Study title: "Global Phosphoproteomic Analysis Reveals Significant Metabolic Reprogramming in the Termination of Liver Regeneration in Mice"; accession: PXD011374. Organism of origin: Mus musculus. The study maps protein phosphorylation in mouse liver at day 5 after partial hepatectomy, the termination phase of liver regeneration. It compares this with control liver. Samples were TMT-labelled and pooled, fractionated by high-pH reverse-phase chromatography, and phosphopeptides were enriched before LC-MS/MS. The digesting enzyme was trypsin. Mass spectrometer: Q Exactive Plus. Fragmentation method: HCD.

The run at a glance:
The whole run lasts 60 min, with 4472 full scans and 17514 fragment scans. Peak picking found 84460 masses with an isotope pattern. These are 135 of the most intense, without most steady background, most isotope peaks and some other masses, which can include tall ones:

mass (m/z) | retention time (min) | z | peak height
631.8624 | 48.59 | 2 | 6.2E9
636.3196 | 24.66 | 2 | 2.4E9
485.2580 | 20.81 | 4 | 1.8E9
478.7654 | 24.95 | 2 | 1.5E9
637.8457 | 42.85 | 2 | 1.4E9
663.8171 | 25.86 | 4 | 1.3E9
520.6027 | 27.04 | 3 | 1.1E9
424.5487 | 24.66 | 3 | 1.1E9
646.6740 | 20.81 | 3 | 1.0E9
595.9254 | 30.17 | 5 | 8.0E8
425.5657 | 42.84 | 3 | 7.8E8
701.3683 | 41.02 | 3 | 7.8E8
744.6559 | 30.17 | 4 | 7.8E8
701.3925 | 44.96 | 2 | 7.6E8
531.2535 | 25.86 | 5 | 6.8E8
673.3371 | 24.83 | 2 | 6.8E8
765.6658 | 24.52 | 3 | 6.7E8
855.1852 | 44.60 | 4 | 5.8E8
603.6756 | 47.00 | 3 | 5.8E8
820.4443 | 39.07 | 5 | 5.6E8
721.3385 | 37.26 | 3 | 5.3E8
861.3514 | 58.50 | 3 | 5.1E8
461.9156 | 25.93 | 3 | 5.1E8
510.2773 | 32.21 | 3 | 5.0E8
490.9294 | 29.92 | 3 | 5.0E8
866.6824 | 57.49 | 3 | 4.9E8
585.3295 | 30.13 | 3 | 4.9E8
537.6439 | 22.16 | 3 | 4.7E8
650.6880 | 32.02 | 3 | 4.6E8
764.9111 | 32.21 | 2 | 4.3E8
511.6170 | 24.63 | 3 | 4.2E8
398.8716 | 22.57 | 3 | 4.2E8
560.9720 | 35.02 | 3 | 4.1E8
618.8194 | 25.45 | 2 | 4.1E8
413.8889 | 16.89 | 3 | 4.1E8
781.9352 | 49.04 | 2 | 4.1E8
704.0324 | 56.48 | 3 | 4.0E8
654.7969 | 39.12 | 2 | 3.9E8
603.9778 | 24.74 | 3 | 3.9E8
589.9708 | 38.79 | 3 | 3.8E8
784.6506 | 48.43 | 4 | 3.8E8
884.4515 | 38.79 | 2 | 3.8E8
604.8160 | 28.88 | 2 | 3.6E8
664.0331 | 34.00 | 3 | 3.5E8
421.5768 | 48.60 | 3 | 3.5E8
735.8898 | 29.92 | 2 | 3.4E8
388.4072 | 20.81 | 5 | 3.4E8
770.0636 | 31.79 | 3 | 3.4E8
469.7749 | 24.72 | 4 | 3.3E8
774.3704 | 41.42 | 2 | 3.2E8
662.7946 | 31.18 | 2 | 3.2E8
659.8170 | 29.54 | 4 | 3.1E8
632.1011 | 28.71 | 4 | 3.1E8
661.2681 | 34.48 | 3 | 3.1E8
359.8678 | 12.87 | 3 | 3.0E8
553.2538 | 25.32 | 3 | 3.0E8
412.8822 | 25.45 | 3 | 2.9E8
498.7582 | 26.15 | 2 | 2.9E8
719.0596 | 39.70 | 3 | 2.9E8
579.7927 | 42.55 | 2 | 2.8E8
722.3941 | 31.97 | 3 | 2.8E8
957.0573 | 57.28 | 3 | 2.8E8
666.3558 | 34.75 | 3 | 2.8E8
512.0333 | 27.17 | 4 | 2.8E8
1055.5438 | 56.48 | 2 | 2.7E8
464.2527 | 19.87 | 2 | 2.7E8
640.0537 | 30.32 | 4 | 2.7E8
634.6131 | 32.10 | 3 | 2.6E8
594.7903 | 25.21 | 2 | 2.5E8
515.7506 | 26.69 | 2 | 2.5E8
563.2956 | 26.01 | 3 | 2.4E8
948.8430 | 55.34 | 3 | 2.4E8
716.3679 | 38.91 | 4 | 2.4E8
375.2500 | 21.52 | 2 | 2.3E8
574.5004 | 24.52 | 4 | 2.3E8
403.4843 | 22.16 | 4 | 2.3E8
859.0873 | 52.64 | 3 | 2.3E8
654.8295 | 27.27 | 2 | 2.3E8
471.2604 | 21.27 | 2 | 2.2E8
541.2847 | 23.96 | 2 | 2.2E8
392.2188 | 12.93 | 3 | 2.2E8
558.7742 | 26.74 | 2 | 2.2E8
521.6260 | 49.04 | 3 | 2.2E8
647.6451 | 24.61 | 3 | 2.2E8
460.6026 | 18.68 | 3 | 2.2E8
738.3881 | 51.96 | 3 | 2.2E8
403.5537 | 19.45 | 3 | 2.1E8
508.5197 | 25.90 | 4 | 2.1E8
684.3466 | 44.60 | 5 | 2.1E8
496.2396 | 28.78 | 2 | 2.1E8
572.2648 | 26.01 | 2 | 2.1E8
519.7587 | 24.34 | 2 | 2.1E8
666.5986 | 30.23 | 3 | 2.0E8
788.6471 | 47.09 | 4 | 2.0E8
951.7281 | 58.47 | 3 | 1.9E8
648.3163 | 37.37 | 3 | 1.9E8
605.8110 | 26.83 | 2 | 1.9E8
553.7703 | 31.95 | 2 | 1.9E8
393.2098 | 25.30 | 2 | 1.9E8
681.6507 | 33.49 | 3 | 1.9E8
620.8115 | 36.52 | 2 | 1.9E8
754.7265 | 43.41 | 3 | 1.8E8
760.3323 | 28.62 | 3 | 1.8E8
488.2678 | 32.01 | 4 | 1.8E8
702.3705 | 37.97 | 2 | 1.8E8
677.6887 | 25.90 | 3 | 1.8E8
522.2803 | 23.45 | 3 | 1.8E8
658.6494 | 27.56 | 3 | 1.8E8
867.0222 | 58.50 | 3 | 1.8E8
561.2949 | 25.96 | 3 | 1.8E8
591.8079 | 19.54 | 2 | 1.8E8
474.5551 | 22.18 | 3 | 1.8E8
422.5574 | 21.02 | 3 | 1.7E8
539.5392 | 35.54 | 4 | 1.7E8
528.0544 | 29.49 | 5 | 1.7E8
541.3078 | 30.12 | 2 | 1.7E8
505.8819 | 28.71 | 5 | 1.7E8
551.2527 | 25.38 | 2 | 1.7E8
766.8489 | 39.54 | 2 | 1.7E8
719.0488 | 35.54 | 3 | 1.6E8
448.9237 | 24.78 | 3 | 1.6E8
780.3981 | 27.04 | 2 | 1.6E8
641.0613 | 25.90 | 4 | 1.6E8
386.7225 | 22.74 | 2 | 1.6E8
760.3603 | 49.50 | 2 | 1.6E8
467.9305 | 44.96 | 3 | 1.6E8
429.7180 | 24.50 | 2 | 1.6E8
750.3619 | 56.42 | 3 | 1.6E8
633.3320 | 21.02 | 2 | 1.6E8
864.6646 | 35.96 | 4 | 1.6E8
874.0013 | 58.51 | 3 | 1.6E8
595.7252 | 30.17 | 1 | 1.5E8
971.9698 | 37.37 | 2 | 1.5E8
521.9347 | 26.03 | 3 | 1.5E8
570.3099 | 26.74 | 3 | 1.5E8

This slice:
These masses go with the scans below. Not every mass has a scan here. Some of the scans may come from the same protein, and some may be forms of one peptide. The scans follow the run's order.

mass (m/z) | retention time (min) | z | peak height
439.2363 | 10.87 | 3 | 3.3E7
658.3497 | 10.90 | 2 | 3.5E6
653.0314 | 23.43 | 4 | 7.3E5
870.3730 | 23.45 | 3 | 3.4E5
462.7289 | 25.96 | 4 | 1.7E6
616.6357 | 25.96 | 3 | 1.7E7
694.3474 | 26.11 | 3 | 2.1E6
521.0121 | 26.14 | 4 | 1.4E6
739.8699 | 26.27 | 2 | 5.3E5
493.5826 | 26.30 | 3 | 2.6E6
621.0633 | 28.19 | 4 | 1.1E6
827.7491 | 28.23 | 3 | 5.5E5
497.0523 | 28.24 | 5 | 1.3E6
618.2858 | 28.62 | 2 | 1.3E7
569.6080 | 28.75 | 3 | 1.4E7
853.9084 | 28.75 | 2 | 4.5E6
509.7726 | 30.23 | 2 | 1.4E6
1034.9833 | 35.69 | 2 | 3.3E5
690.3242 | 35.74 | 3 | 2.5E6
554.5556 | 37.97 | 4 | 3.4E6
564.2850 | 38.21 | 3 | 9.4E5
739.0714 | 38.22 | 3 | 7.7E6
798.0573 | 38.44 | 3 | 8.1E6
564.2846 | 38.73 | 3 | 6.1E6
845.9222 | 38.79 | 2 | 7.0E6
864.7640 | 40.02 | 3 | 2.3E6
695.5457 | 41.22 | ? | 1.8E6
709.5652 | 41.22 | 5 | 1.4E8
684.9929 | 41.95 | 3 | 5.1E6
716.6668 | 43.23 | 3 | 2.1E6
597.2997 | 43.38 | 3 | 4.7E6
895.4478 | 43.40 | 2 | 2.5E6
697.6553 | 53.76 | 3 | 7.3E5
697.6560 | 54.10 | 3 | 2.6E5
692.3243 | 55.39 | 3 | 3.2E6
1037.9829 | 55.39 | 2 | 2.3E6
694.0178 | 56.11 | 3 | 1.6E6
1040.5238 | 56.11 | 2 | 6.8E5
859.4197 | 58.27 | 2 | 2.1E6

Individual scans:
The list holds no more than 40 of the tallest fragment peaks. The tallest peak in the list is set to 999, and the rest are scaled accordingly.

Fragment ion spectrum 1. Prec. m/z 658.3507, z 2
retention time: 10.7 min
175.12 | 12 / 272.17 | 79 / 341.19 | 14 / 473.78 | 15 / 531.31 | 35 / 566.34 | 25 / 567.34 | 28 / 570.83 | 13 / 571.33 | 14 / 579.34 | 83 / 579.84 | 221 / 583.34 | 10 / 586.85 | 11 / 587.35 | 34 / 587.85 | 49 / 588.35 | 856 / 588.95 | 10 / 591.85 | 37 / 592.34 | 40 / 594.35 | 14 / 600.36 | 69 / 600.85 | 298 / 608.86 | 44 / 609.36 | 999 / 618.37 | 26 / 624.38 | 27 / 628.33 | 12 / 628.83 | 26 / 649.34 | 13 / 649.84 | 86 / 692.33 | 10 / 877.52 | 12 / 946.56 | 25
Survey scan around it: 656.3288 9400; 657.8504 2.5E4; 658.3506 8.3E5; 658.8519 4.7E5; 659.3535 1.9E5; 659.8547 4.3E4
Best candidate: (tmt)-THRPRS(ph)PR
Chance of being right: 99%
Peak annotations: 175.12 y1; 272.17 y2; 692.33 y5; 624.38 b3; 877.52 b5; 341.19 y3-H3PO4; 594.35 y5-H3PO4; 946.56 b6-H3PO4; 473.78 b6-H3PO4++; 609.36 precursor-H3PO4++; 649.34 precursor-H2O++; 649.84 precursor-NH3++

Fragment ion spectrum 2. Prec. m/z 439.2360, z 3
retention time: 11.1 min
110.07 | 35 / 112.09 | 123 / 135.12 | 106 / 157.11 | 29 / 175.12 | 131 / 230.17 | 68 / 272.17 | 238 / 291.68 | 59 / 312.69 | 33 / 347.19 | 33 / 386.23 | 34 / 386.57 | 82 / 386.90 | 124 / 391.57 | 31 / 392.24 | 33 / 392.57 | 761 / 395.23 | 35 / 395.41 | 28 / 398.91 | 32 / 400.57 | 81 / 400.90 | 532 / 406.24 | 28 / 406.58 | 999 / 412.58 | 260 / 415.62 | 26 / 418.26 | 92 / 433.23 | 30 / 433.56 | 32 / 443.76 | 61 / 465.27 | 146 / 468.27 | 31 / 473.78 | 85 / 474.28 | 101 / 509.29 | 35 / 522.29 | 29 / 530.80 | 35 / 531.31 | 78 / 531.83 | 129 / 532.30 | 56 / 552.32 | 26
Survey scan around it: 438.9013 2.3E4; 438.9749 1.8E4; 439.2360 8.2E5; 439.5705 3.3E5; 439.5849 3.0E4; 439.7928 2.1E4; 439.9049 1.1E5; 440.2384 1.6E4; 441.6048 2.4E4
Best candidate: (tmt)-THRPRS(ph)PR
Chance of being right: 95%
Peak annotations: 175.12 y1; 272.17 y2; 468.27 b2; 312.69 b3++; 157.11 y1-H2O; 473.78 b6-H3PO4++; 406.58 precursor-H3PO4+++; 433.23 precursor-H2O+++; 433.56 precursor-NH3+++; 110.07 immonium H; 112.09 immonium R-NH3; 230.17 whole tag; 474.28 b6-H3PO4++ isotope

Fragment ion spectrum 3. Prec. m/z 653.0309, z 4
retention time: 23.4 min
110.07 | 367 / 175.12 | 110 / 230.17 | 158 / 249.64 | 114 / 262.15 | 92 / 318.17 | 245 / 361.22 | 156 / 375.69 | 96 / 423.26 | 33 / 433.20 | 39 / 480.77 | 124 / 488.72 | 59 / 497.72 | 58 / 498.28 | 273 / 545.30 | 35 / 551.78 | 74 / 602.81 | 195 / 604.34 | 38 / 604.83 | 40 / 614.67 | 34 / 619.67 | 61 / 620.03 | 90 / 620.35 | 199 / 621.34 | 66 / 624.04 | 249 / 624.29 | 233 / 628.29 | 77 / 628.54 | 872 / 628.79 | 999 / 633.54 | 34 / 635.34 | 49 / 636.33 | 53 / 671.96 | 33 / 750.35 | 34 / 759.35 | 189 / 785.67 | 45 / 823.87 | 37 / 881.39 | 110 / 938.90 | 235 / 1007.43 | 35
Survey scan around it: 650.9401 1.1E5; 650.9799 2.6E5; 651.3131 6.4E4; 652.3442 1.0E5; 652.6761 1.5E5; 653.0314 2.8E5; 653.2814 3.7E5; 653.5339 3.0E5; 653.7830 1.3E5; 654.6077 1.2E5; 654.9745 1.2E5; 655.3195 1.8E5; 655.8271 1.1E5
Best candidate: (tmt)-K(tmt)EEDEDES(ph)DEDDHHVSR
Chance of being right: 99%
Peak annotations: 175.12 y1; 262.15 y2; 361.22 y3; 498.28 y4; 249.64 y4++; 635.34 y5; 318.17 y5++; 375.69 y6++; 433.20 y7++; 497.72 y8++; 423.26 b3++; 480.77 b4++; 545.30 b5++; 602.81 b6++; 488.72 y8-H2O++; 759.35 b9-H3PO4++; 881.39 b11-H3PO4++; 938.90 b12-H3PO4++; 1007.43 b13-H3PO4++; 628.54 precursor-H3PO4++++; 110.07 immonium H; 230.17 whole tag; 628.79 precursor-H3PO4++++ isotope

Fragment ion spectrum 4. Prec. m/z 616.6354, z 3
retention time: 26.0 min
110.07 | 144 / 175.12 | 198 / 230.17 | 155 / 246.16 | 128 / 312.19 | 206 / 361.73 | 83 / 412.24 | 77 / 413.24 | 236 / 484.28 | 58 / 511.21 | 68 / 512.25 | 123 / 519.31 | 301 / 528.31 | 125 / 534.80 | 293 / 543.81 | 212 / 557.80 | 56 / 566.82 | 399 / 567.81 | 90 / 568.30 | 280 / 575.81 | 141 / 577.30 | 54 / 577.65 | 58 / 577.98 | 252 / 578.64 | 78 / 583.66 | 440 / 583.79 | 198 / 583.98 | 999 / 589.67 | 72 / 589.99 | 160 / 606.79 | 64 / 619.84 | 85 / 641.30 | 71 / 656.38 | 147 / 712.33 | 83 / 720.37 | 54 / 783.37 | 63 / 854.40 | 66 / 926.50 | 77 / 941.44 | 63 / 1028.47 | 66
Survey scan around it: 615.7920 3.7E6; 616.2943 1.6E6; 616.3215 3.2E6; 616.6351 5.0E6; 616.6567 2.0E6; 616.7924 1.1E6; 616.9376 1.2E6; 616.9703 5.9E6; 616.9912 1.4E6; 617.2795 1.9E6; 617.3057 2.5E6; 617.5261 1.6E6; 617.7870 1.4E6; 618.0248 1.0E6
Best candidate: (tmt)-RPAS(ph)VSSAAAEHEAR
Chance of being right: 99%
Peak annotations: 175.12 y1; 246.16 y2; 512.25 y4; 641.30 y5; 712.33 y6; 783.37 y7; 854.40 y8; 941.44 y9; 1028.47 y10; 312.19 b4-H3PO4++; 361.73 b5-H3PO4++; 484.28 b8-H3PO4++; 619.84 b11-H3PO4++; 583.98 precursor-H3PO4+++; 110.07 immonium H; 230.17 whole tag

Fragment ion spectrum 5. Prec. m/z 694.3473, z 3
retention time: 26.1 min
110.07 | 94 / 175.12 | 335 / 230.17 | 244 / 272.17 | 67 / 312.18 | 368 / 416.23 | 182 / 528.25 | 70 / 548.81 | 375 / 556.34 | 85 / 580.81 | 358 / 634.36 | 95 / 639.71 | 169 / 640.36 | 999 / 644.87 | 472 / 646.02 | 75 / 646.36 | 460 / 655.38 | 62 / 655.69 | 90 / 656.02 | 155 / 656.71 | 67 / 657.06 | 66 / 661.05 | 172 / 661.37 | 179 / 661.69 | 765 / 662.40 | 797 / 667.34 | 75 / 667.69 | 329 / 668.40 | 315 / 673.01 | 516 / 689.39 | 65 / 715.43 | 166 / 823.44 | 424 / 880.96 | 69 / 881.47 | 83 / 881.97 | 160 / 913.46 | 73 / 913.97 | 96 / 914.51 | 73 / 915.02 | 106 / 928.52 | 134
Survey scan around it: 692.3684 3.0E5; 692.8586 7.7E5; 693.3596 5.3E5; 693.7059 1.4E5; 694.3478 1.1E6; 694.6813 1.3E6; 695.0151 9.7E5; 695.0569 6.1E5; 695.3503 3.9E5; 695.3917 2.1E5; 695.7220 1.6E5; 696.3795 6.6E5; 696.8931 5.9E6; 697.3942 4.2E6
Best candidate: (tmt)-ADNK(tmt)GM(ox)S(ph)PVVSEHR
Chance of being right: 90%
Peak annotations: 175.12 y1; 312.18 y2; 528.25 y4; 823.44 y7; 416.23 b2; 580.81 b7-H3PO4++; 661.69 precursor-H3PO4+++; 673.01 precursor-CH4SO+++; 110.07 immonium H; 230.17 whole tag

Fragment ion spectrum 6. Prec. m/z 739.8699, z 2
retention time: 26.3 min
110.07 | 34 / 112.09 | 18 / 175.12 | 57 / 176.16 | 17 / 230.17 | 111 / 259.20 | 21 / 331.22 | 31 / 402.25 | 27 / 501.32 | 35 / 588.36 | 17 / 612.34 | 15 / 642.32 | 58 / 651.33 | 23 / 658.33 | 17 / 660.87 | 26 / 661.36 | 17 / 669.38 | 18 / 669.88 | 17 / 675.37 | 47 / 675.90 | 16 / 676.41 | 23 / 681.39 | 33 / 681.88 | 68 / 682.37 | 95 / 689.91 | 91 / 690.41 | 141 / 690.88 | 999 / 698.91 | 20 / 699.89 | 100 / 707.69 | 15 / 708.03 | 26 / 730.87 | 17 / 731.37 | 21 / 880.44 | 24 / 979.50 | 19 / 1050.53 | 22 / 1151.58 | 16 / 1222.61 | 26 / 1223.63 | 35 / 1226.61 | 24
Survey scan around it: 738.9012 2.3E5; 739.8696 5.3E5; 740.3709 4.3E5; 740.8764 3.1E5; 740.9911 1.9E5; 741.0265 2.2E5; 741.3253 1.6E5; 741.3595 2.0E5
Best candidate: (tmt)-TAVSVAQGGHS(ph)R
Chance of being right: 85%
Peak annotations: 175.12 y1; 331.22 b1; 402.25 b2; 501.32 b3; 588.36 b4; 880.44 y9-H3PO4; 979.50 y10-H3PO4; 1050.53 y11-H3PO4; 690.88 precursor-H3PO4++; 730.87 precursor-H2O++; 731.37 precursor-NH3++; 110.07 immonium H; 112.09 immonium R-NH3; 230.17 whole tag

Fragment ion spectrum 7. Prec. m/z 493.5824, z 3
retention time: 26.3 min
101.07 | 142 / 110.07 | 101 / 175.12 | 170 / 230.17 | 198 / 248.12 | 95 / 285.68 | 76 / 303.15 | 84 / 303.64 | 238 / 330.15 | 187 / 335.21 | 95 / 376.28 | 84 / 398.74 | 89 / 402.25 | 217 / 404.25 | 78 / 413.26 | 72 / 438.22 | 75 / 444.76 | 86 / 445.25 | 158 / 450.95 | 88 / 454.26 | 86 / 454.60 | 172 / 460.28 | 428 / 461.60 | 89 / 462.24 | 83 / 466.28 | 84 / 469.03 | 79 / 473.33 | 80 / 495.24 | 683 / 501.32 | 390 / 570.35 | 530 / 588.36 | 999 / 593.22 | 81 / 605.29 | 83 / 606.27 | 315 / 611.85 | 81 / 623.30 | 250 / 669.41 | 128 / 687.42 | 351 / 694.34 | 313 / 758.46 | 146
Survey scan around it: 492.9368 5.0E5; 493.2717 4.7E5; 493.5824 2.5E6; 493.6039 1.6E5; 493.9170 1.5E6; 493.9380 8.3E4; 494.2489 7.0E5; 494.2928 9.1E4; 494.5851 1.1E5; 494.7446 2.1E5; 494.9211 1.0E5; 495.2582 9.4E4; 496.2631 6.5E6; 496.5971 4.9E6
Same neutral mass as scan 6, in a different charge state and at about the same time. Shared peaks include that scan's b2, b3, b4 and y1.
Best candidate: (tmt)-TAVSVAQGGHS(ph)R
Chance of being right: 99%
Peak annotations: 175.12 y1; 593.22 y5; 402.25 b2; 501.32 b3; 588.36 b4; 687.42 b5; 758.46 b6; 438.22 y4-H3PO4; 495.24 y5-H3PO4; 248.12 y5-H3PO4++; 623.30 y6-H3PO4; 694.34 y7-H3PO4; 570.35 b4-H2O; 669.41 b5-H2O; 473.33 a3; 101.07 immonium Q; 110.07 immonium H; 230.17 whole tag

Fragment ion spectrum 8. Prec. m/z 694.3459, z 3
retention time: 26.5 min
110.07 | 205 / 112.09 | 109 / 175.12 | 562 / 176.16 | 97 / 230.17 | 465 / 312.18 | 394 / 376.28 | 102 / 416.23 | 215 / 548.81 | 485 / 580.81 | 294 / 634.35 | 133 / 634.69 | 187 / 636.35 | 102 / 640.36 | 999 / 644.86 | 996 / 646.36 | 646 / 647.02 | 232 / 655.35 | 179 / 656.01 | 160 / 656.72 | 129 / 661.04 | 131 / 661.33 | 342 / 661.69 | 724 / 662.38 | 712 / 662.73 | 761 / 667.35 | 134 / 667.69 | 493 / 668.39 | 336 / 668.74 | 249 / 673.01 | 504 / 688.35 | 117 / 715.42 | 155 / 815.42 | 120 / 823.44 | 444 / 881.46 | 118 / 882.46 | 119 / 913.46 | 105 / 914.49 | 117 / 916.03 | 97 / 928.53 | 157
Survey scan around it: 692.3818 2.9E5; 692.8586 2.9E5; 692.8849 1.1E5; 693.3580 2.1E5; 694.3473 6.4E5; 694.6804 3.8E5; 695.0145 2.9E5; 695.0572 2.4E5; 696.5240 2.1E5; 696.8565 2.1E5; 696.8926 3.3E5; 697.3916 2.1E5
The same precursor as scan 5 and at about the same time. Shared peaks include scan 5's b2, y1, y2 and y7.
Best candidate: (tmt)-ADNK(tmt)GM(ox)S(ph)PVVSEHR
Chance of being right: 90%
Peak annotations: 175.12 y1; 312.18 y2; 823.44 y7; 416.23 b2; 580.81 b7-H3PO4++; 661.69 precursor-H3PO4+++; 673.01 precursor-CH4SO+++; 688.35 precursor-H2O+++; 110.07 immonium H; 112.09 immonium R-NH3; 230.17 whole tag

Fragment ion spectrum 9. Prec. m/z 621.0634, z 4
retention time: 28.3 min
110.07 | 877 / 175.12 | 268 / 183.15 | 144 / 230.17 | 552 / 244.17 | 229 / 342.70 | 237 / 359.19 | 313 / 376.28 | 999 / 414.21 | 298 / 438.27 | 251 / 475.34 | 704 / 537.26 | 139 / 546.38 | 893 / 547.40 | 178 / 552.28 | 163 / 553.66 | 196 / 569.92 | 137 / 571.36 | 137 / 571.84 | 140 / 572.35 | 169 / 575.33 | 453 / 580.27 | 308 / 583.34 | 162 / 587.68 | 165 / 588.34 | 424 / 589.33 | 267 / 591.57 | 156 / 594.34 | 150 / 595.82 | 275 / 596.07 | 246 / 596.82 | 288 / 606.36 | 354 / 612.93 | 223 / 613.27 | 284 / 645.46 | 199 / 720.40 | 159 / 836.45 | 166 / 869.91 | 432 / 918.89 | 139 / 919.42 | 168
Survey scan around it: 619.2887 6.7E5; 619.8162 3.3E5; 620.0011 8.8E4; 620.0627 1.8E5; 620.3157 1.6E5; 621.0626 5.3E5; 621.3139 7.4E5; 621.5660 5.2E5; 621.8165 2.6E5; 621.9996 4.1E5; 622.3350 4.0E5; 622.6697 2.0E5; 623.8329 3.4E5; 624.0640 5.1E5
Best candidate: (tmt)-HAHHDLGRES(ph)EEEVAVK(tmt)
Chance of being right: 99%
Peak annotations: 376.28 y1; 475.34 y2; 546.38 y3; 645.46 y4; 552.28 y12+++; 438.27 b2; 575.33 b3; 414.21 b5++; 569.92 b12+++; 918.89 b13++; 612.93 b13+++; 836.45 y13-H3PO4++; 869.91 b13-H3PO4++; 110.07 immonium H; 230.17 whole tag; 613.27 b13+++ isotope

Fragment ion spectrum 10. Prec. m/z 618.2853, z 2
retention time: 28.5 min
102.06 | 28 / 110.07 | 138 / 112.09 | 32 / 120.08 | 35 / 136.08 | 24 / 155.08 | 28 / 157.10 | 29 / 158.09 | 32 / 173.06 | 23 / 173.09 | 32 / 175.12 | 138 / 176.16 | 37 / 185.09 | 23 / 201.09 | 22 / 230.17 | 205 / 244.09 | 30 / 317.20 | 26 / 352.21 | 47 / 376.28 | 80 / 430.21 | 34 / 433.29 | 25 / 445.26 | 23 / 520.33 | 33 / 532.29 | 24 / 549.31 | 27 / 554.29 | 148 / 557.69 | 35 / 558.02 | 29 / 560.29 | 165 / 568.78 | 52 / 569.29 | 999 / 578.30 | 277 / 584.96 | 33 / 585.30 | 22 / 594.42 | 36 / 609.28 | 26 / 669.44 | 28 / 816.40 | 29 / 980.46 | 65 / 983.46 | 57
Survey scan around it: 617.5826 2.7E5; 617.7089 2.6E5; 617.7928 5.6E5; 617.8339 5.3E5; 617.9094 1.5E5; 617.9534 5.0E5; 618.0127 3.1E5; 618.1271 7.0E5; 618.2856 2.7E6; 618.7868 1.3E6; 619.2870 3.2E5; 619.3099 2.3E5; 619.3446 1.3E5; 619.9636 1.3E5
Best candidate: (tmt)-SQSS(ph)SQFR
Chance of being right: 50%
Lower-ranked matches: (tmt)-SQSSS(ph)QFR, 45%
The doubt is over which residue is modified.
Peak annotations for the first candidate: 175.12 y1; 317.20 b1; 445.26 b2; 532.29 b3; 158.09 y1-NH3; 816.40 b6-H3PO4; 569.29 precursor-H3PO4++; 609.28 precursor-H2O++; 112.09 immonium R-NH3; 120.08 immonium F; 230.17 whole tag

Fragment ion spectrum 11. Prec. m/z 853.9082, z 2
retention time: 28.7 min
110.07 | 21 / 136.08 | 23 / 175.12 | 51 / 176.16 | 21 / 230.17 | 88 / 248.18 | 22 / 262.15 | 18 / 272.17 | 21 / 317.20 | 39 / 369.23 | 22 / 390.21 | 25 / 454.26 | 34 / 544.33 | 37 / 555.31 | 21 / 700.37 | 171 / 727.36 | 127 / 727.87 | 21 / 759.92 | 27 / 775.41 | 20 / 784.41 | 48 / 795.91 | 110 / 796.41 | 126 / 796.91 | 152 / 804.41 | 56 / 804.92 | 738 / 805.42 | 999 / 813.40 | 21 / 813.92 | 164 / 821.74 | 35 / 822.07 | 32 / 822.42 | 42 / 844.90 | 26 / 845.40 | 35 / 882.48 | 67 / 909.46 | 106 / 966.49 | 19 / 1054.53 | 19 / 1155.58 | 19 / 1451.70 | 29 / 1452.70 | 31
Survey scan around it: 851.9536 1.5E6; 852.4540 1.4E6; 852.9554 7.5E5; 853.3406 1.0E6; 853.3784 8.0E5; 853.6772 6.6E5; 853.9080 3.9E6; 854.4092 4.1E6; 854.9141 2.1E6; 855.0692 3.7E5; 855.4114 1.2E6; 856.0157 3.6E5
Best candidate: (tmt)-SHTGDLS(ph)PNVQSR
Chance of being right: 99%
Peak annotations: 175.12 y1; 262.15 y2; 390.21 y3; 700.37 y6; 317.20 b1; 454.26 b2; 555.31 b3; 727.36 b5; 882.48 y8-H3PO4; 1054.53 y10-H3PO4; 1155.58 y11-H3PO4; 909.46 b7-H3PO4; 804.92 precursor-H3PO4++; 844.90 precursor-H2O++; 845.40 precursor-NH3++; 110.07 immonium H; 230.17 whole tag; 805.42 precursor-H3PO4++ isotope

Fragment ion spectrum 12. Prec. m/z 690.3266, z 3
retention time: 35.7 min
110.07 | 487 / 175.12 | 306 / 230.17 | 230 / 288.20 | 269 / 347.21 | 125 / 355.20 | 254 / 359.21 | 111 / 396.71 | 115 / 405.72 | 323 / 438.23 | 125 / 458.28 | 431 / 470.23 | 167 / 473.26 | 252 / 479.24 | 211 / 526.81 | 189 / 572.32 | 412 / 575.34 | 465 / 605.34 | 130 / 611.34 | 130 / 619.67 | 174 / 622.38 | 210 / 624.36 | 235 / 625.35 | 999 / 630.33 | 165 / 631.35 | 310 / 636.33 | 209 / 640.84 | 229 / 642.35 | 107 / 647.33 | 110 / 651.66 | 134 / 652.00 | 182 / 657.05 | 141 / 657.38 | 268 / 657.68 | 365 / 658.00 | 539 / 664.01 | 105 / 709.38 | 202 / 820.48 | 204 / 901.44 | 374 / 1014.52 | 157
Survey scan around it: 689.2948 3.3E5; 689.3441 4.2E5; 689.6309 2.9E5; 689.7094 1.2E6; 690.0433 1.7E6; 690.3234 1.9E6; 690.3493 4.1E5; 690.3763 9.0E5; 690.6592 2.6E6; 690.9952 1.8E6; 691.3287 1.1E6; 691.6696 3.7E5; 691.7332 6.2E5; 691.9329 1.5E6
Best candidate: (tmt)-NEVHTM(ox)LGQS(ph)TEEIR
Chance of being right: 95%
Peak annotations: 175.12 y1; 288.20 y2; 647.33 y5; 473.26 b2; 572.32 b3; 709.38 b4; 355.20 b4++; 405.72 b5++; 479.24 b6++; 901.44 y8-H3PO4; 1014.52 y9-H3PO4; 396.71 b5-H2O++; 470.23 b6-H2O++; 110.07 immonium H; 230.17 whole tag

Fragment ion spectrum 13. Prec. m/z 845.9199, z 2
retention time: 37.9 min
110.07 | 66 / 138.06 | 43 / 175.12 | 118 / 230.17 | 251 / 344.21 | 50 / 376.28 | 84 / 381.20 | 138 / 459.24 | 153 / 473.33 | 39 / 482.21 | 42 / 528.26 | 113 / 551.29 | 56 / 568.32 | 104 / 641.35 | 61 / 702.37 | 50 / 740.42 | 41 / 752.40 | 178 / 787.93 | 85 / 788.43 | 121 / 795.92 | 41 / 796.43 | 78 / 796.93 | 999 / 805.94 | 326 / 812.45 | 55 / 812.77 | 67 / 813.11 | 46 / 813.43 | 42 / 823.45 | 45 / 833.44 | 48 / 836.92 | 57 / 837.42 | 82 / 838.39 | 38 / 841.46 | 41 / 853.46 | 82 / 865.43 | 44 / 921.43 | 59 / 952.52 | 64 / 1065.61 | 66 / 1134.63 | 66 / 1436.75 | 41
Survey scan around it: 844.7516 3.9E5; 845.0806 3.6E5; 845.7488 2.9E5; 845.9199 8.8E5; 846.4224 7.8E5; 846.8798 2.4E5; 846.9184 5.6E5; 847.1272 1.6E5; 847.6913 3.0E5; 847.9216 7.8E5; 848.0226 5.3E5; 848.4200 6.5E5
Best candidate: (tmt)-NDS(ph)IVTPSPPQAR
Chance of being right: 99%
Peak annotations: 175.12 y1; 568.32 y5; 752.40 y7; 853.46 y8; 952.52 y9; 1065.61 y10; 344.21 b1; 459.24 b2; 838.39 b5; 551.29 y5-NH3; 1134.63 y11-H3PO4; 528.26 b3-H3PO4; 641.35 b4-H3PO4; 740.42 b5-H3PO4; 841.46 b6-H3PO4; 921.43 b6-H2O; 796.93 precursor-H3PO4++; 836.92 precursor-H2O++; 837.42 precursor-NH3++; 230.17 whole tag

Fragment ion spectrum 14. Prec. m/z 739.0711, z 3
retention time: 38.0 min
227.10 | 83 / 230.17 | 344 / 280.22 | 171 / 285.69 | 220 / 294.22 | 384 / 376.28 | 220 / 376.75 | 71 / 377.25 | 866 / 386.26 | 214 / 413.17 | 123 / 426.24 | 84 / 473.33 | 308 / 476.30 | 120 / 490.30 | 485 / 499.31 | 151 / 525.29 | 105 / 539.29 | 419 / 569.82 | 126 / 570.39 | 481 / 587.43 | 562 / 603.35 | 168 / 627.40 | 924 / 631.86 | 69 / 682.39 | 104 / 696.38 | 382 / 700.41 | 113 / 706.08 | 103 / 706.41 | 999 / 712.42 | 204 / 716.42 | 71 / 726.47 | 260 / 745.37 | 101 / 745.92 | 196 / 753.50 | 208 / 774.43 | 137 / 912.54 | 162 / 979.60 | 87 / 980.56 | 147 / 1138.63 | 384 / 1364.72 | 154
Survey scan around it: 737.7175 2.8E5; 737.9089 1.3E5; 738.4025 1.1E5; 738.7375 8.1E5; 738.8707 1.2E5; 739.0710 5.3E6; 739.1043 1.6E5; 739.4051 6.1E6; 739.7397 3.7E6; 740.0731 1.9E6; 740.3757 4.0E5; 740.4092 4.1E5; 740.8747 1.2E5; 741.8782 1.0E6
Best candidate: (tmt)-K(tmt)PS(ph)PEPEGEVGPPK(tmt)
Chance of being right: 99%
Peak annotations: 376.28 y1; 473.33 y2; 570.39 y3; 285.69 y3++; 627.40 y4; 726.47 y5; 912.54 y7; 1138.63 y9; 569.82 y9++; 1364.72 y11; 587.43 b1; 294.22 b1++; 426.24 b3++; 539.29 b5++; 745.37 b9++; 753.50 b3-H3PO4; 377.25 b3-H3PO4++; 979.60 b5-H3PO4; 490.30 b5-H3PO4++; 603.35 b7-H3PO4++; 631.86 b8-H3PO4++; 696.38 b9-H3PO4++; 745.92 b10-H3PO4++; 774.43 b11-H3PO4++; 706.41 precursor-H3PO4+++; 227.10 PE internal; 413.17 EPEG internal; 230.17 whole tag

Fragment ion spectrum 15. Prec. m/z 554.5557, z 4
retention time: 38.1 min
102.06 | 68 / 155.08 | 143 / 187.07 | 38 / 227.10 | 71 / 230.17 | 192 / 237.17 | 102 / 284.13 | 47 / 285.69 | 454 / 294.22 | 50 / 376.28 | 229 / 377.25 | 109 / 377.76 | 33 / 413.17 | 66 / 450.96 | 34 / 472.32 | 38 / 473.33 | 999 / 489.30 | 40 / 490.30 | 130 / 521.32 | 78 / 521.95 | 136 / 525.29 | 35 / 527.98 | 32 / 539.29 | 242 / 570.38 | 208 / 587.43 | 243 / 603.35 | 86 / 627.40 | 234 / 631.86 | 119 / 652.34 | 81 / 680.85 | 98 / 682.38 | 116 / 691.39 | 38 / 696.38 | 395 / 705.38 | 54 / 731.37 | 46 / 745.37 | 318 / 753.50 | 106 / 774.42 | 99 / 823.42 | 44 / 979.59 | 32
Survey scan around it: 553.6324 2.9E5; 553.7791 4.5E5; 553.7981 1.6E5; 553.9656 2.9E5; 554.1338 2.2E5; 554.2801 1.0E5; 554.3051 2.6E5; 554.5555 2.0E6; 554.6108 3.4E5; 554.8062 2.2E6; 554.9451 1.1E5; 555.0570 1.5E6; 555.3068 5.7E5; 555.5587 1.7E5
Same neutral mass as scan 14, in a different charge state and at about the same time. The peaks in common include that scan's b1++, b5++, b9++, y1, y2, y3, y3++ and y4.
Best candidate: (tmt)-K(tmt)PS(ph)PEPEGEVGPPK(tmt)
Chance of being right: 99%
Peak annotations: 376.28 y1; 473.33 y2; 237.17 y2++; 570.38 y3; 285.69 y3++; 627.40 y4; 587.43 b1; 294.22 b1++; 539.29 b5++; 652.34 b7++; 680.85 b8++; 745.37 b9++; 823.42 b11++; 753.50 b3-H3PO4; 979.59 b5-H3PO4; 490.30 b5-H3PO4++; 603.35 b7-H3PO4++; 631.86 b8-H3PO4++; 696.38 b9-H3PO4++; 774.42 b11-H3PO4++; 155.08 GP internal; 187.07 EG internal; 227.10 PE internal; 284.13 PEG internal; 413.17 EPEG internal; 102.06 immonium E; 230.17 whole tag

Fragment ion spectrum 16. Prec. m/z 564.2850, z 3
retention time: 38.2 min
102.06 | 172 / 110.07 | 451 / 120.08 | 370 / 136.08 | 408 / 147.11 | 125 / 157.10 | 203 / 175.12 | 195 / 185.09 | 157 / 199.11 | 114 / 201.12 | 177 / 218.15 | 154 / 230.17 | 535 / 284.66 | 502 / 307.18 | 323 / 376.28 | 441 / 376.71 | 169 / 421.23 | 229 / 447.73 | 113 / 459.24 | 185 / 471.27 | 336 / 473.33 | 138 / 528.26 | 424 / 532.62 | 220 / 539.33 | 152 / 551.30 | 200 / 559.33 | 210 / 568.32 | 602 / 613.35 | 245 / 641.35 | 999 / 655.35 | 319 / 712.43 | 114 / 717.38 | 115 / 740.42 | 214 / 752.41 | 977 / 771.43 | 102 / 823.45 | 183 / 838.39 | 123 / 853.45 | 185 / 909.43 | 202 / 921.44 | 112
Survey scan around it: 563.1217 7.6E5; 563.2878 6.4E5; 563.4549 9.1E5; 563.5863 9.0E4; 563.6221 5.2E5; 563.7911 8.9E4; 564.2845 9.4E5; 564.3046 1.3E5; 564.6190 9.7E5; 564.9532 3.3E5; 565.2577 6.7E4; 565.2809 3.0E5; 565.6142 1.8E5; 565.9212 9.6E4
Same neutral mass as scan 13, at another charge and at about the same time. The peaks in common include scan 13's b2, b5, y1, y5, y7 and y8.
Best candidate: (tmt)-NDS(ph)IVTPSPPQAR
Chance of being right: 99%
Peak annotations: 175.12 y1; 471.27 y4; 568.32 y5; 284.66 y5++; 655.35 y6; 752.41 y7; 376.71 y7++; 853.45 y8; 459.24 b2; 838.39 b5; 551.30 y5-NH3; 528.26 b3-H3PO4; 641.35 b4-H3PO4; 740.42 b5-H3PO4; 921.44 b6-H2O; 157.10 PS-CO internal; 185.09 PS internal; 199.11 TP internal; 201.12 VT internal; 230.17 whole tag

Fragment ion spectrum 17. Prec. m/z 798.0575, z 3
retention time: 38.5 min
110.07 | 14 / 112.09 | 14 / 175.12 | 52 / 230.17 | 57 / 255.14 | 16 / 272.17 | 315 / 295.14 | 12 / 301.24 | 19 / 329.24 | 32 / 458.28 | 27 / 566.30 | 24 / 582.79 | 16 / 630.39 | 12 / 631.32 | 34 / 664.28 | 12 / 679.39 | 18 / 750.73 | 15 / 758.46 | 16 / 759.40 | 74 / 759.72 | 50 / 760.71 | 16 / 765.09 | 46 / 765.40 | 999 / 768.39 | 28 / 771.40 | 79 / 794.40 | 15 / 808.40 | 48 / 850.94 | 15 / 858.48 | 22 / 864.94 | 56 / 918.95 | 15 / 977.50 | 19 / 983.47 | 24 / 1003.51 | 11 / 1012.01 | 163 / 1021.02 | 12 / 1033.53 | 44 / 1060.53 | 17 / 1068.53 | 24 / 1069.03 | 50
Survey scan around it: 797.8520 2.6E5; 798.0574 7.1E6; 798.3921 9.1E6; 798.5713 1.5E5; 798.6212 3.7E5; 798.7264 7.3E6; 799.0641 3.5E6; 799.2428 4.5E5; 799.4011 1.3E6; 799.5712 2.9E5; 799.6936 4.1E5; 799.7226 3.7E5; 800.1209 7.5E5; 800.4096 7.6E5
Best candidate: (tmt)-VETAEVC(cam)SRPQELPQS(ph)PR
Chance of being right: 99%
Peak annotations: 175.12 y1; 272.17 y2; 664.28 y5; 329.24 b1; 458.28 b2; 759.40 b5; 858.48 b6; 631.32 b9++; 808.40 b12++; 864.94 b13++; 977.50 b15++; 255.14 y2-NH3; 566.30 y5-H3PO4; 679.39 y6-H3PO4; 1033.53 y9-H3PO4; 768.39 y13-H3PO4++; 918.95 y16-H3PO4++; 983.47 y17-H3PO4++; 1012.01 b16-H3PO4++; 1060.53 b17-H3PO4++; 301.24 a1; 765.40 precursor-H3PO4+++; 112.09 immonium R-NH3; 230.17 whole tag

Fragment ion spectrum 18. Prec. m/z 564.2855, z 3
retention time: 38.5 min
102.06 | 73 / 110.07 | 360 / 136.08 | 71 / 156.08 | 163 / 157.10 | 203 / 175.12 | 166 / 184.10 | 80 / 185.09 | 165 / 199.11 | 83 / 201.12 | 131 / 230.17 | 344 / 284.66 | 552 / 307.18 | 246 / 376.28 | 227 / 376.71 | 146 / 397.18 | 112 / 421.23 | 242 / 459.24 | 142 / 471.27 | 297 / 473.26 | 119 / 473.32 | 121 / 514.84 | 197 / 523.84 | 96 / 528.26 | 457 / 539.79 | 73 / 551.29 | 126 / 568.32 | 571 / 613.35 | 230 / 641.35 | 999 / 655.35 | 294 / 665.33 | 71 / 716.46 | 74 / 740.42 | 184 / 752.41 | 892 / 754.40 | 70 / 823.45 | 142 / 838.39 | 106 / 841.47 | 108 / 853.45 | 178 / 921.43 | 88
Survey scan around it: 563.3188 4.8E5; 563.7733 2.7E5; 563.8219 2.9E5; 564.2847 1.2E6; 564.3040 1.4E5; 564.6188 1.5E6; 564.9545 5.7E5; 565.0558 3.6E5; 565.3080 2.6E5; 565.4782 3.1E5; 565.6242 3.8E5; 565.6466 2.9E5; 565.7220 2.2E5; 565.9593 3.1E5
The same precursor as scan 16 and at about the same time. Shared peaks include scan 16's y1, y4, y5, y5++, y6, y7, y7++ and y8.
Best candidate: (tmt)-NDS(ph)IVTPSPPQAR
Chance of being right: 99%
Peak annotations: 175.12 y1; 471.27 y4; 568.32 y5; 284.66 y5++; 655.35 y6; 752.41 y7; 376.71 y7++; 853.45 y8; 459.24 b2; 838.39 b5; 551.29 y5-NH3; 528.26 b3-H3PO4; 641.35 b4-H3PO4; 740.42 b5-H3PO4; 921.43 b6-H2O; 157.10 PS-CO internal; 185.09 PS internal; 199.11 TP internal; 201.12 VT internal; 230.17 whole tag

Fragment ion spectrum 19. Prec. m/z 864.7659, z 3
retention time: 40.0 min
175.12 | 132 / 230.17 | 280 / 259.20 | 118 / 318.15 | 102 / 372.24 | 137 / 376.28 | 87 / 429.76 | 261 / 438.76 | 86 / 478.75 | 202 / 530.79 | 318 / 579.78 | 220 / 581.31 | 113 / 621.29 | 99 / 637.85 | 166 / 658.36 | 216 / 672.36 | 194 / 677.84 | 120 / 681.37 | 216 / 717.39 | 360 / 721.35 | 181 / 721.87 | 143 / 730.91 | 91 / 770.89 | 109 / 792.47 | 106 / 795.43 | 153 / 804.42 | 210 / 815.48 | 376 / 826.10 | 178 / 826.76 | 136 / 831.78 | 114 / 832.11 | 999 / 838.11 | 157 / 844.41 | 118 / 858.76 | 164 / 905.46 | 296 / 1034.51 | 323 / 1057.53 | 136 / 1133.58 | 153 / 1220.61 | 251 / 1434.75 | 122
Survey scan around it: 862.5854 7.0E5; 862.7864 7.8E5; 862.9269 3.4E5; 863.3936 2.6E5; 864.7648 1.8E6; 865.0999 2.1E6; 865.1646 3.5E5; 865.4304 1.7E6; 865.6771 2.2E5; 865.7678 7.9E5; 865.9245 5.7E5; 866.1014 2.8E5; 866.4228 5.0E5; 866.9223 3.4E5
Best candidate: (tmt)-S(ph)K(tmt)SDSDTLSVETSPSSVATR
Chance of being right: 70%
Lower-ranked matches: (tmt)-SK(tmt)S(ph)DSDTLSVETSPSSVATR, 25%
The doubt is over which residue is modified.
Peak annotations for the first candidate: 175.12 y1; 717.39 y7; 804.42 y8; 905.46 y9; 1034.51 y10; 1133.58 y11; 1220.61 y12; 1434.75 y14; 478.75 b4++; 579.78 b6++; 844.41 b11++; 372.24 b3-H3PO4++; 429.76 b4-H3PO4++; 530.79 b6-H3PO4++; 581.31 b7-H3PO4++; 621.29 b7-H2O++; 637.85 b8-H3PO4++; 677.84 b8-H2O++; 681.37 b9-H3PO4++; 721.35 b9-H2O++; 730.91 b10-H3PO4++; 770.89 b10-H2O++; 795.43 b11-H3PO4++; 832.11 precursor-H3PO4+++; 858.76 precursor-H2O+++; 230.17 whole tag

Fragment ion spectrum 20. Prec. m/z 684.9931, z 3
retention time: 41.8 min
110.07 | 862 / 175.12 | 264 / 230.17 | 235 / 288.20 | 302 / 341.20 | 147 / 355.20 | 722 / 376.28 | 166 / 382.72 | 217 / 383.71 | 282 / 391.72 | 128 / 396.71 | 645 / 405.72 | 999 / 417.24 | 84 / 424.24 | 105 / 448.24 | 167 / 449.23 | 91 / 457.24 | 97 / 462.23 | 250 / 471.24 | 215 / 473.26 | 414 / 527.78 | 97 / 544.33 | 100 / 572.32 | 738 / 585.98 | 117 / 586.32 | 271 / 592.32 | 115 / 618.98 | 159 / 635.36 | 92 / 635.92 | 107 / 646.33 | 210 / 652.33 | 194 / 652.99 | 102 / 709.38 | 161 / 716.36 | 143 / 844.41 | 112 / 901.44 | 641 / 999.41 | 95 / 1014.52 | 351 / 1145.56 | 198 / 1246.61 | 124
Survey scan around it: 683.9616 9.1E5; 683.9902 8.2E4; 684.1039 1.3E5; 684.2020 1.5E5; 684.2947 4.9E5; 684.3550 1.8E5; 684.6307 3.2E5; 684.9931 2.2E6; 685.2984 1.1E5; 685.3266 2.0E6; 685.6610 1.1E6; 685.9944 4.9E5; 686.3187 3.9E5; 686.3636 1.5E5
Compared with scan 12, this peptide measures about 16.00 Da lighter. Shared peaks include scan 12's b2, b3, b4, b4++, b5++, y1 and y2. Moved by the same mass, divided by the ion's charge: that scan's b6++ to 471.24.
Best candidate: (tmt)-NEVHTMLGQS(ph)TEEIR
Chance of being right: 55%
Lower-ranked matches: (tmt)-NEVHTMLGQST(ph)EEIR, 45%
The doubt is over which residue is modified.
Peak annotations for the first candidate: 175.12 y1; 288.20 y2; 417.24 y3; 999.41 y8; 473.26 b2; 572.32 b3; 709.38 b4; 355.20 b4++; 405.72 b5++; 471.24 b6++; 527.78 b7++; 716.36 y6-H3PO4; 844.41 y7-H3PO4; 901.44 y8-H3PO4; 1014.52 y9-H3PO4; 1145.56 y10-H3PO4; 1246.61 y11-H3PO4; 396.71 b5-H2O++; 462.23 b6-H2O++; 544.33 a3; 652.33 precursor-H3PO4+++; 110.07 immonium H; 230.17 whole tag

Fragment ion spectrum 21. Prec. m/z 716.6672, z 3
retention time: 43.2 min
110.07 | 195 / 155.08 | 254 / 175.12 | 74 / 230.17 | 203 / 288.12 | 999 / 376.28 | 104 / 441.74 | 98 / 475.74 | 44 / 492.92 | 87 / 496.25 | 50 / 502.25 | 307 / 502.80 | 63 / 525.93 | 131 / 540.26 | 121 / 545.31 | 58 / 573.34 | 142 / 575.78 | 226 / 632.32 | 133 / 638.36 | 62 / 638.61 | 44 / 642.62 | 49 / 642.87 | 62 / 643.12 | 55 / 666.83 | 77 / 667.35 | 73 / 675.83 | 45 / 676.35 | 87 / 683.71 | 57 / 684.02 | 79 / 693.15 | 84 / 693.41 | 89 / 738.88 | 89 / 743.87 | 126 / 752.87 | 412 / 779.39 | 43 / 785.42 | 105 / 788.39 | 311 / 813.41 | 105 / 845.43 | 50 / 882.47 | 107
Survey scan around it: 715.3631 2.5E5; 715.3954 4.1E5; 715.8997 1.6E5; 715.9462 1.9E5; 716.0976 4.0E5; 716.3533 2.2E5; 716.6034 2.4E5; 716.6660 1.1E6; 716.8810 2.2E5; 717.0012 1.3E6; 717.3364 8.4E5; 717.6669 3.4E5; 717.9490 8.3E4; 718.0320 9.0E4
Best candidate: unidentified

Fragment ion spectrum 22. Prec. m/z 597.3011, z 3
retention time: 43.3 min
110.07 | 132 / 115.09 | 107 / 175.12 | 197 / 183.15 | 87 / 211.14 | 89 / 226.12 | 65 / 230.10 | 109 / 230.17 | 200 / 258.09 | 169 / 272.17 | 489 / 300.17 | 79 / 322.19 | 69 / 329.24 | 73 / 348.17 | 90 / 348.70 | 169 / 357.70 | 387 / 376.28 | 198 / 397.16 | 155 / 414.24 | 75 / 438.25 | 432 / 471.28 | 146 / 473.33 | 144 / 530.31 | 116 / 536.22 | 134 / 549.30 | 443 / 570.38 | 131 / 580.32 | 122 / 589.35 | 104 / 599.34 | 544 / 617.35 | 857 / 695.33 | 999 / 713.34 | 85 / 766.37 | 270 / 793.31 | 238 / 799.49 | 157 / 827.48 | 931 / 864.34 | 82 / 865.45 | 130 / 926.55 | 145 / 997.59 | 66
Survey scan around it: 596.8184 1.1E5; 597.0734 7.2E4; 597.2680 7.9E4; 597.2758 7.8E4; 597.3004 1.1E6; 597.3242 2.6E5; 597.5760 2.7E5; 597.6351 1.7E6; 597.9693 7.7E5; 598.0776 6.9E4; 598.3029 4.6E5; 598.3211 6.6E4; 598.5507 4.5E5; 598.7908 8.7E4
Best candidate: (tmt)-VSGGSPLVAPC(cam)PS(ph)PR
Chance of being right: 99%
Peak annotations: 175.12 y1; 272.17 y2; 536.22 y4; 793.31 y6; 397.16 y6++; 864.34 y7; 329.24 b1; 530.31 b4; 617.35 b5; 827.48 b7; 926.55 b8; 997.59 b9; 438.25 y4-H3PO4; 695.33 y6-H3PO4; 348.17 y6-H3PO4++; 766.37 y7-H3PO4; 599.34 b5-H2O; 589.35 a5; 799.49 a7; 183.15 PL-CO internal; 211.14 PL internal; 230.10 PC(cam)-CO internal; 258.09 PC(cam) internal; 230.17 whole tag

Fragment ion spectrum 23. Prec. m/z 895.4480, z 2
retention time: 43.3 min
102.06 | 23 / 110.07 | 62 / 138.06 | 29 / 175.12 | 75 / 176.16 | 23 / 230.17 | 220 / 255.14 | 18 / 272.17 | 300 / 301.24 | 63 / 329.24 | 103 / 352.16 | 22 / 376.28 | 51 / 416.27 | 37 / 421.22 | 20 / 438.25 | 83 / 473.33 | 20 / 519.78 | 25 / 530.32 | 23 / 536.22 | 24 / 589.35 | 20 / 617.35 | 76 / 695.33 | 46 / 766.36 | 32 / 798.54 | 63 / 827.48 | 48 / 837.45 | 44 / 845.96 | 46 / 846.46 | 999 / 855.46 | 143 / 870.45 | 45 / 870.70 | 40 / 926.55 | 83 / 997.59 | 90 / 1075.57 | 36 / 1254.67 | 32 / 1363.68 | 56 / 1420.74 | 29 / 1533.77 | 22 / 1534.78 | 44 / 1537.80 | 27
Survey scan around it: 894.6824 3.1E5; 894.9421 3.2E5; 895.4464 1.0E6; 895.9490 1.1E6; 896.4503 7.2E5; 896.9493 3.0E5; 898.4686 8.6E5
Same neutral mass as scan 22, in a different charge state and at about the same time. The peaks in common include that scan's b4, b5, b7, b8, b9, y1, y2 and y4.
Best candidate: (tmt)-VSGGSPLVAPC(cam)PS(ph)PR
Chance of being right: 99%
Peak annotations: 175.12 y1; 272.17 y2; 536.22 y4; 329.24 b1; 416.27 b2; 530.32 b4; 617.35 b5; 827.48 b7; 926.55 b8; 997.59 b9; 1254.67 b11; 255.14 y2-NH3; 438.25 y4-H3PO4; 695.33 y6-H3PO4; 766.36 y7-H3PO4; 1075.57 y10-H3PO4; 1363.68 y14-H3PO4; 1420.74 b13-H3PO4; 301.24 a1; 589.35 a5; 846.46 precursor-H3PO4++; 230.17 whole tag

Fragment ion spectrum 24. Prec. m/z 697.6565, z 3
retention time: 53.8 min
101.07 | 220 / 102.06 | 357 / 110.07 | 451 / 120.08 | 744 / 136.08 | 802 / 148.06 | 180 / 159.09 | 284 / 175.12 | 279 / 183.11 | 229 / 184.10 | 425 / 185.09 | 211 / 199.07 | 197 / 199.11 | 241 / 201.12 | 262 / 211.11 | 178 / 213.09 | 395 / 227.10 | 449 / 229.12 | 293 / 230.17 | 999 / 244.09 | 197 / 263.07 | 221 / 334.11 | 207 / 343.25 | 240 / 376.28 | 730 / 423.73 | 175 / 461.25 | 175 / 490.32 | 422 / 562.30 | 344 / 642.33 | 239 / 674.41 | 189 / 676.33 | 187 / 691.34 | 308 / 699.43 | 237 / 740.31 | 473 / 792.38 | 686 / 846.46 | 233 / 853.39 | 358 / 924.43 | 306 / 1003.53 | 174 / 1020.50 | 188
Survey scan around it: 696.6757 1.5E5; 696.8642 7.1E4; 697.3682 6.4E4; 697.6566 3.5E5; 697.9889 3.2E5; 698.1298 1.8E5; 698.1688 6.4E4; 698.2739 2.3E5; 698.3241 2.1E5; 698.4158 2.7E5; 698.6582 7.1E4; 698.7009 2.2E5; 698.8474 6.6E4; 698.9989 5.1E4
Best candidate: (tmt)-S(ph)LDDIAM(ox)DLTETGTQR
Chance of being right: 95%
Peak annotations: 175.12 y1; 461.25 y4; 562.30 y5; 691.34 y6; 792.38 y7; 1020.50 y9; 676.33 y12++; 740.31 b4; 853.39 b5; 924.43 b6; 642.33 b4-H3PO4; 334.11 AM(ox)D internal; 101.07 immonium Q; 102.06 immonium E; 230.17 whole tag

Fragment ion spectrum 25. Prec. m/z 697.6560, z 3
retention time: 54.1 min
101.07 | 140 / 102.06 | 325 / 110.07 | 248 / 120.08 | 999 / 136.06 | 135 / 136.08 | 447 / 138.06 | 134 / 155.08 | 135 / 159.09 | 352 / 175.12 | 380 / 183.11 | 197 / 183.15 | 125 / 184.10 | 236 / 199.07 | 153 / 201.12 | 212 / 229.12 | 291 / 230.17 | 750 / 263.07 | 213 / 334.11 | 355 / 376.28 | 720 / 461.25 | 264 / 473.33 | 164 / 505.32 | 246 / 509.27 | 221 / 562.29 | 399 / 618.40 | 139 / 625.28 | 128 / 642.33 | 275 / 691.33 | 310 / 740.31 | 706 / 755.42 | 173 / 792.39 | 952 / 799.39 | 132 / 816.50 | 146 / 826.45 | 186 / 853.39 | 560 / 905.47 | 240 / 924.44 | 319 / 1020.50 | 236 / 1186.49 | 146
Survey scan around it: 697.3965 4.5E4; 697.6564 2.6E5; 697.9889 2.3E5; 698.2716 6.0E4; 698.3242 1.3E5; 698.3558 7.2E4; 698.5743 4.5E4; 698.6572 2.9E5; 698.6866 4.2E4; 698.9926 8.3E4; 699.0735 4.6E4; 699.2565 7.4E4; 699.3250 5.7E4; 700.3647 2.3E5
Same precursor as scan 24 and at about the same time. Recurring here: that scan's b5, b6, y1, y4, y5, y6, y7 and y9.
Best candidate: (tmt)-S(ph)LDDIAM(ox)DLTETGTQR
Chance of being right: 99%
Peak annotations: 175.12 y1; 461.25 y4; 562.29 y5; 691.33 y6; 792.39 y7; 905.47 y8; 1020.50 y9; 625.28 b3; 740.31 b4; 853.39 b5; 924.44 b6; 1186.49 b8; 642.33 b4-H3PO4; 755.42 b5-H3PO4; 826.45 b6-H3PO4; 201.12 LD-CO internal; 229.12 LD internal; 263.07 M(ox)D internal; 334.11 AM(ox)D internal; 101.07 immonium Q; 102.06 immonium E; 230.17 whole tag

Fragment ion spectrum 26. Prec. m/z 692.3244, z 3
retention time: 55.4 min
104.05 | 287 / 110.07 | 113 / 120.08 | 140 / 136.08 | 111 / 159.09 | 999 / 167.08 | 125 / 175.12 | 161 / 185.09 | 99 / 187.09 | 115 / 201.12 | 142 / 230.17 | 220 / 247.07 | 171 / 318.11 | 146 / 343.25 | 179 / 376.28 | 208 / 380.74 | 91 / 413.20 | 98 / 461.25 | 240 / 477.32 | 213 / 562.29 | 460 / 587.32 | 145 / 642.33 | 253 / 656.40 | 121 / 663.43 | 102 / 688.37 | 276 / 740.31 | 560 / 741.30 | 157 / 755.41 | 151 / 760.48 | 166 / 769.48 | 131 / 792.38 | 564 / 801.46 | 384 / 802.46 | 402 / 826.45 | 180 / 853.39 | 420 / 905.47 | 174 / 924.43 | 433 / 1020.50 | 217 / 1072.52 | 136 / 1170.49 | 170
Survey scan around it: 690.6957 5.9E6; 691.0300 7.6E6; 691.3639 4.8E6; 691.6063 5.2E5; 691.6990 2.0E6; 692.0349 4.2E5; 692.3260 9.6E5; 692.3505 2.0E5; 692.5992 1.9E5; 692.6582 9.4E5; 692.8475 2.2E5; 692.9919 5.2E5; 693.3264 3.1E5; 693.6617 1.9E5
Compared with scan 25, the neutral mass is about 15.99 Da lighter. Shared peaks include scan 25's b5, b6, y1, y4, y5, y7, y8 and y9. Shifted by that mass: that scan's b8 to 1170.49.
Best candidate: (tmt)-S(ph)LDDIAMDLTETGTQR
Chance of being right: 95%
Peak annotations: 175.12 y1; 461.25 y4; 562.29 y5; 792.38 y7; 905.47 y8; 1020.50 y9; 740.31 b4; 853.39 b5; 924.43 b6; 1170.49 b8; 642.33 b4-H3PO4; 755.41 b5-H3PO4; 826.45 b6-H3PO4; 1072.52 b8-H3PO4; 247.07 MD internal; 318.11 AMD internal; 104.05 immonium M; 230.17 whole tag

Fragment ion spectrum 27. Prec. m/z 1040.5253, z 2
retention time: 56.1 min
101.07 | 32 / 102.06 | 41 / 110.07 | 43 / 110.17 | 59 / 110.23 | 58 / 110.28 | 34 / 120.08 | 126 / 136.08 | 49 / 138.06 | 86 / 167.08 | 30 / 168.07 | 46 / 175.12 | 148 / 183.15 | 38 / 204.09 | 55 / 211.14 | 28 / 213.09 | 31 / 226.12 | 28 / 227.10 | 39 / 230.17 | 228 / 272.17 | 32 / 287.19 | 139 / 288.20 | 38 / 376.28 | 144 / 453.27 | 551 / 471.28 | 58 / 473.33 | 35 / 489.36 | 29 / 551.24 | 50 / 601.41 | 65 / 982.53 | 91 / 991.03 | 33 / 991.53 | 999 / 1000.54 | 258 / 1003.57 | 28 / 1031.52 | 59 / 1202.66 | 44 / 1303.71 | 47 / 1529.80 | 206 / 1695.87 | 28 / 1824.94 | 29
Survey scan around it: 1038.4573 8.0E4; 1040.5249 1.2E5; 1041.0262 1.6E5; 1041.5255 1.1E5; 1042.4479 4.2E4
Best candidate: (tmt)-GPS(ph)PETGAAAMAESIIIR
Chance of being right: 90%
Peak annotations: 175.12 y1; 288.20 y2; 601.41 y5; 1003.57 y9; 1202.66 y12; 1303.71 y13; 1529.80 y15; 287.19 b1; 551.24 b3; 1695.87 y17-H3PO4; 453.27 b3-H3PO4; 991.53 precursor-H3PO4++; 1031.52 precursor-H2O++; 227.10 PE internal; 102.06 immonium E; 230.17 whole tag

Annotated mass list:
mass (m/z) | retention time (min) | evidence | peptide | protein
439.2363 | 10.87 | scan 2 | (tmt)-THRPRS(ph)PR | Atxn2
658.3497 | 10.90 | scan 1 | (tmt)-THRPRS(ph)PR | Atxn2
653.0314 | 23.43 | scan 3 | (tmt)-K(tmt)EEDEDES(ph)DEDDHHVSR | Hrc
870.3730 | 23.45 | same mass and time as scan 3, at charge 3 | (tmt)-K(tmt)EEDEDES(ph)DEDDHHVSR | Hrc
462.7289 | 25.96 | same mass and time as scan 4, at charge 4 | (tmt)-RPAS(ph)VSSAAAEHEAR | Irf2bp2
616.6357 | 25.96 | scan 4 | (tmt)-RPAS(ph)VSSAAAEHEAR | Irf2bp2
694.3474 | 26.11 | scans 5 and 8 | (tmt)-ADNK(tmt)GM(ox)S(ph)PVVSEHR | Atxn2
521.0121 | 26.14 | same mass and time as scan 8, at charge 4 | (tmt)-ADNK(tmt)GM(ox)S(ph)PVVSEHR | Atxn2
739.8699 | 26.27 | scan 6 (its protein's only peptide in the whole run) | (tmt)-TAVSVAQGGHS(ph)R | Pbx2 (rests on one peptide)
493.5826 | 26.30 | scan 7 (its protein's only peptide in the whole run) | (tmt)-TAVSVAQGGHS(ph)R | Pbx2 (rests on one peptide)
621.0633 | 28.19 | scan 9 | (tmt)-HAHHDLGRES(ph)EEEVAVK(tmt) | Hrc
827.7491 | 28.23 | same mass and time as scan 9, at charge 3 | (tmt)-HAHHDLGRES(ph)EEEVAVK(tmt) | Hrc
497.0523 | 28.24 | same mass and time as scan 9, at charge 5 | (tmt)-HAHHDLGRES(ph)EEEVAVK(tmt) | Hrc
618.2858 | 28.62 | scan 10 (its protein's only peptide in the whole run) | (tmt)-SQSS(ph)SQFR (site uncertain) | Ppp2r5e (rests on one peptide)
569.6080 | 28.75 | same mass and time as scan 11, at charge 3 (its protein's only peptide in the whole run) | (tmt)-SHTGDLS(ph)PNVQSR | Asap1 (rests on one peptide)
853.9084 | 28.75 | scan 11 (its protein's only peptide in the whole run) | (tmt)-SHTGDLS(ph)PNVQSR | Asap1 (rests on one peptide)
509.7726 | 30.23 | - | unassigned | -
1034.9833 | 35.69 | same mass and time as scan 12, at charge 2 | (tmt)-NEVHTM(ox)LGQS(ph)TEEIR | Apoe
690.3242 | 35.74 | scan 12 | (tmt)-NEVHTM(ox)LGQS(ph)TEEIR | Apoe
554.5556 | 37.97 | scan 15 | (tmt)-K(tmt)PS(ph)PEPEGEVGPPK(tmt) | Irf2bp2
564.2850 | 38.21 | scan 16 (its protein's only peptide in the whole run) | (tmt)-NDS(ph)IVTPSPPQAR | Mff (rests on one peptide)
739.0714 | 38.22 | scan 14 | (tmt)-K(tmt)PS(ph)PEPEGEVGPPK(tmt) | Irf2bp2
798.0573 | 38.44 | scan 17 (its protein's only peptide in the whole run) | (tmt)-VETAEVC(cam)SRPQELPQS(ph)PR | Mindy1 (rests on one peptide)
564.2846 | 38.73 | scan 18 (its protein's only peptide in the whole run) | (tmt)-NDS(ph)IVTPSPPQAR | Mff (rests on one peptide)
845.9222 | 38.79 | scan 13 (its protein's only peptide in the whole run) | (tmt)-NDS(ph)IVTPSPPQAR | Mff (rests on one peptide)
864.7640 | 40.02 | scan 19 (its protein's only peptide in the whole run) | (tmt)-S(ph)K(tmt)SDSDTLSVETSPSSVATR (site uncertain) | Dnmt1 (rests on one peptide)
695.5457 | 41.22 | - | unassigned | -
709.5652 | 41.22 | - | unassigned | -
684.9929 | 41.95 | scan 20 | (tmt)-NEVHTMLGQS(ph)TEEIR (site uncertain) | Apoe
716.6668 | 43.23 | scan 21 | unassigned | -
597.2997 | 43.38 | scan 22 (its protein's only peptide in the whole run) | (tmt)-VSGGSPLVAPC(cam)PS(ph)PR | Setd6 (rests on one peptide)
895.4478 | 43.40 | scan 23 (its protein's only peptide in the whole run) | (tmt)-VSGGSPLVAPC(cam)PS(ph)PR | Setd6 (rests on one peptide)
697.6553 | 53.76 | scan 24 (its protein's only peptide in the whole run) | (tmt)-S(ph)LDDIAM(ox)DLTETGTQR | Frmd4b (rests on one peptide)
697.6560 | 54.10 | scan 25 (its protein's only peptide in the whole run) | (tmt)-S(ph)LDDIAM(ox)DLTETGTQR | Frmd4b (rests on one peptide)
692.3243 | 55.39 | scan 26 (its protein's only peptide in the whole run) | (tmt)-S(ph)LDDIAMDLTETGTQR | Frmd4b (rests on one peptide)
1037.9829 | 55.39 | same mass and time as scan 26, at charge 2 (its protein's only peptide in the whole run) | (tmt)-S(ph)LDDIAMDLTETGTQR | Frmd4b (rests on one peptide)
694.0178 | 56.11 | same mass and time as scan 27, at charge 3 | (tmt)-GPS(ph)PETGAAAMAESIIIR | Nploc4
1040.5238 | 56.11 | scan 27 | (tmt)-GPS(ph)PETGAAAMAESIIIR | Nploc4
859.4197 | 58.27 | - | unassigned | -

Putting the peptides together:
- Scans 1, 2, 5 and 8: 2 peptides of Ataxin-2 (Atxn2, O70305). These scans cover residues 656-663 and 747-760 of its 1285 residues.
- Scans 3 and 9: 2 peptides of Histidine rich calcium binding protein (Hrc, G5E8J6). These scans cover residues 317-333 and 412-428 of its 738 residues.
- Scans 4, 14 and 15: 2 peptides of Interferon regulatory factor 2-binding protein 2 (Irf2bp2, E9Q1P8). These scans cover residues 223-237 and 341-354 of its 570 residues.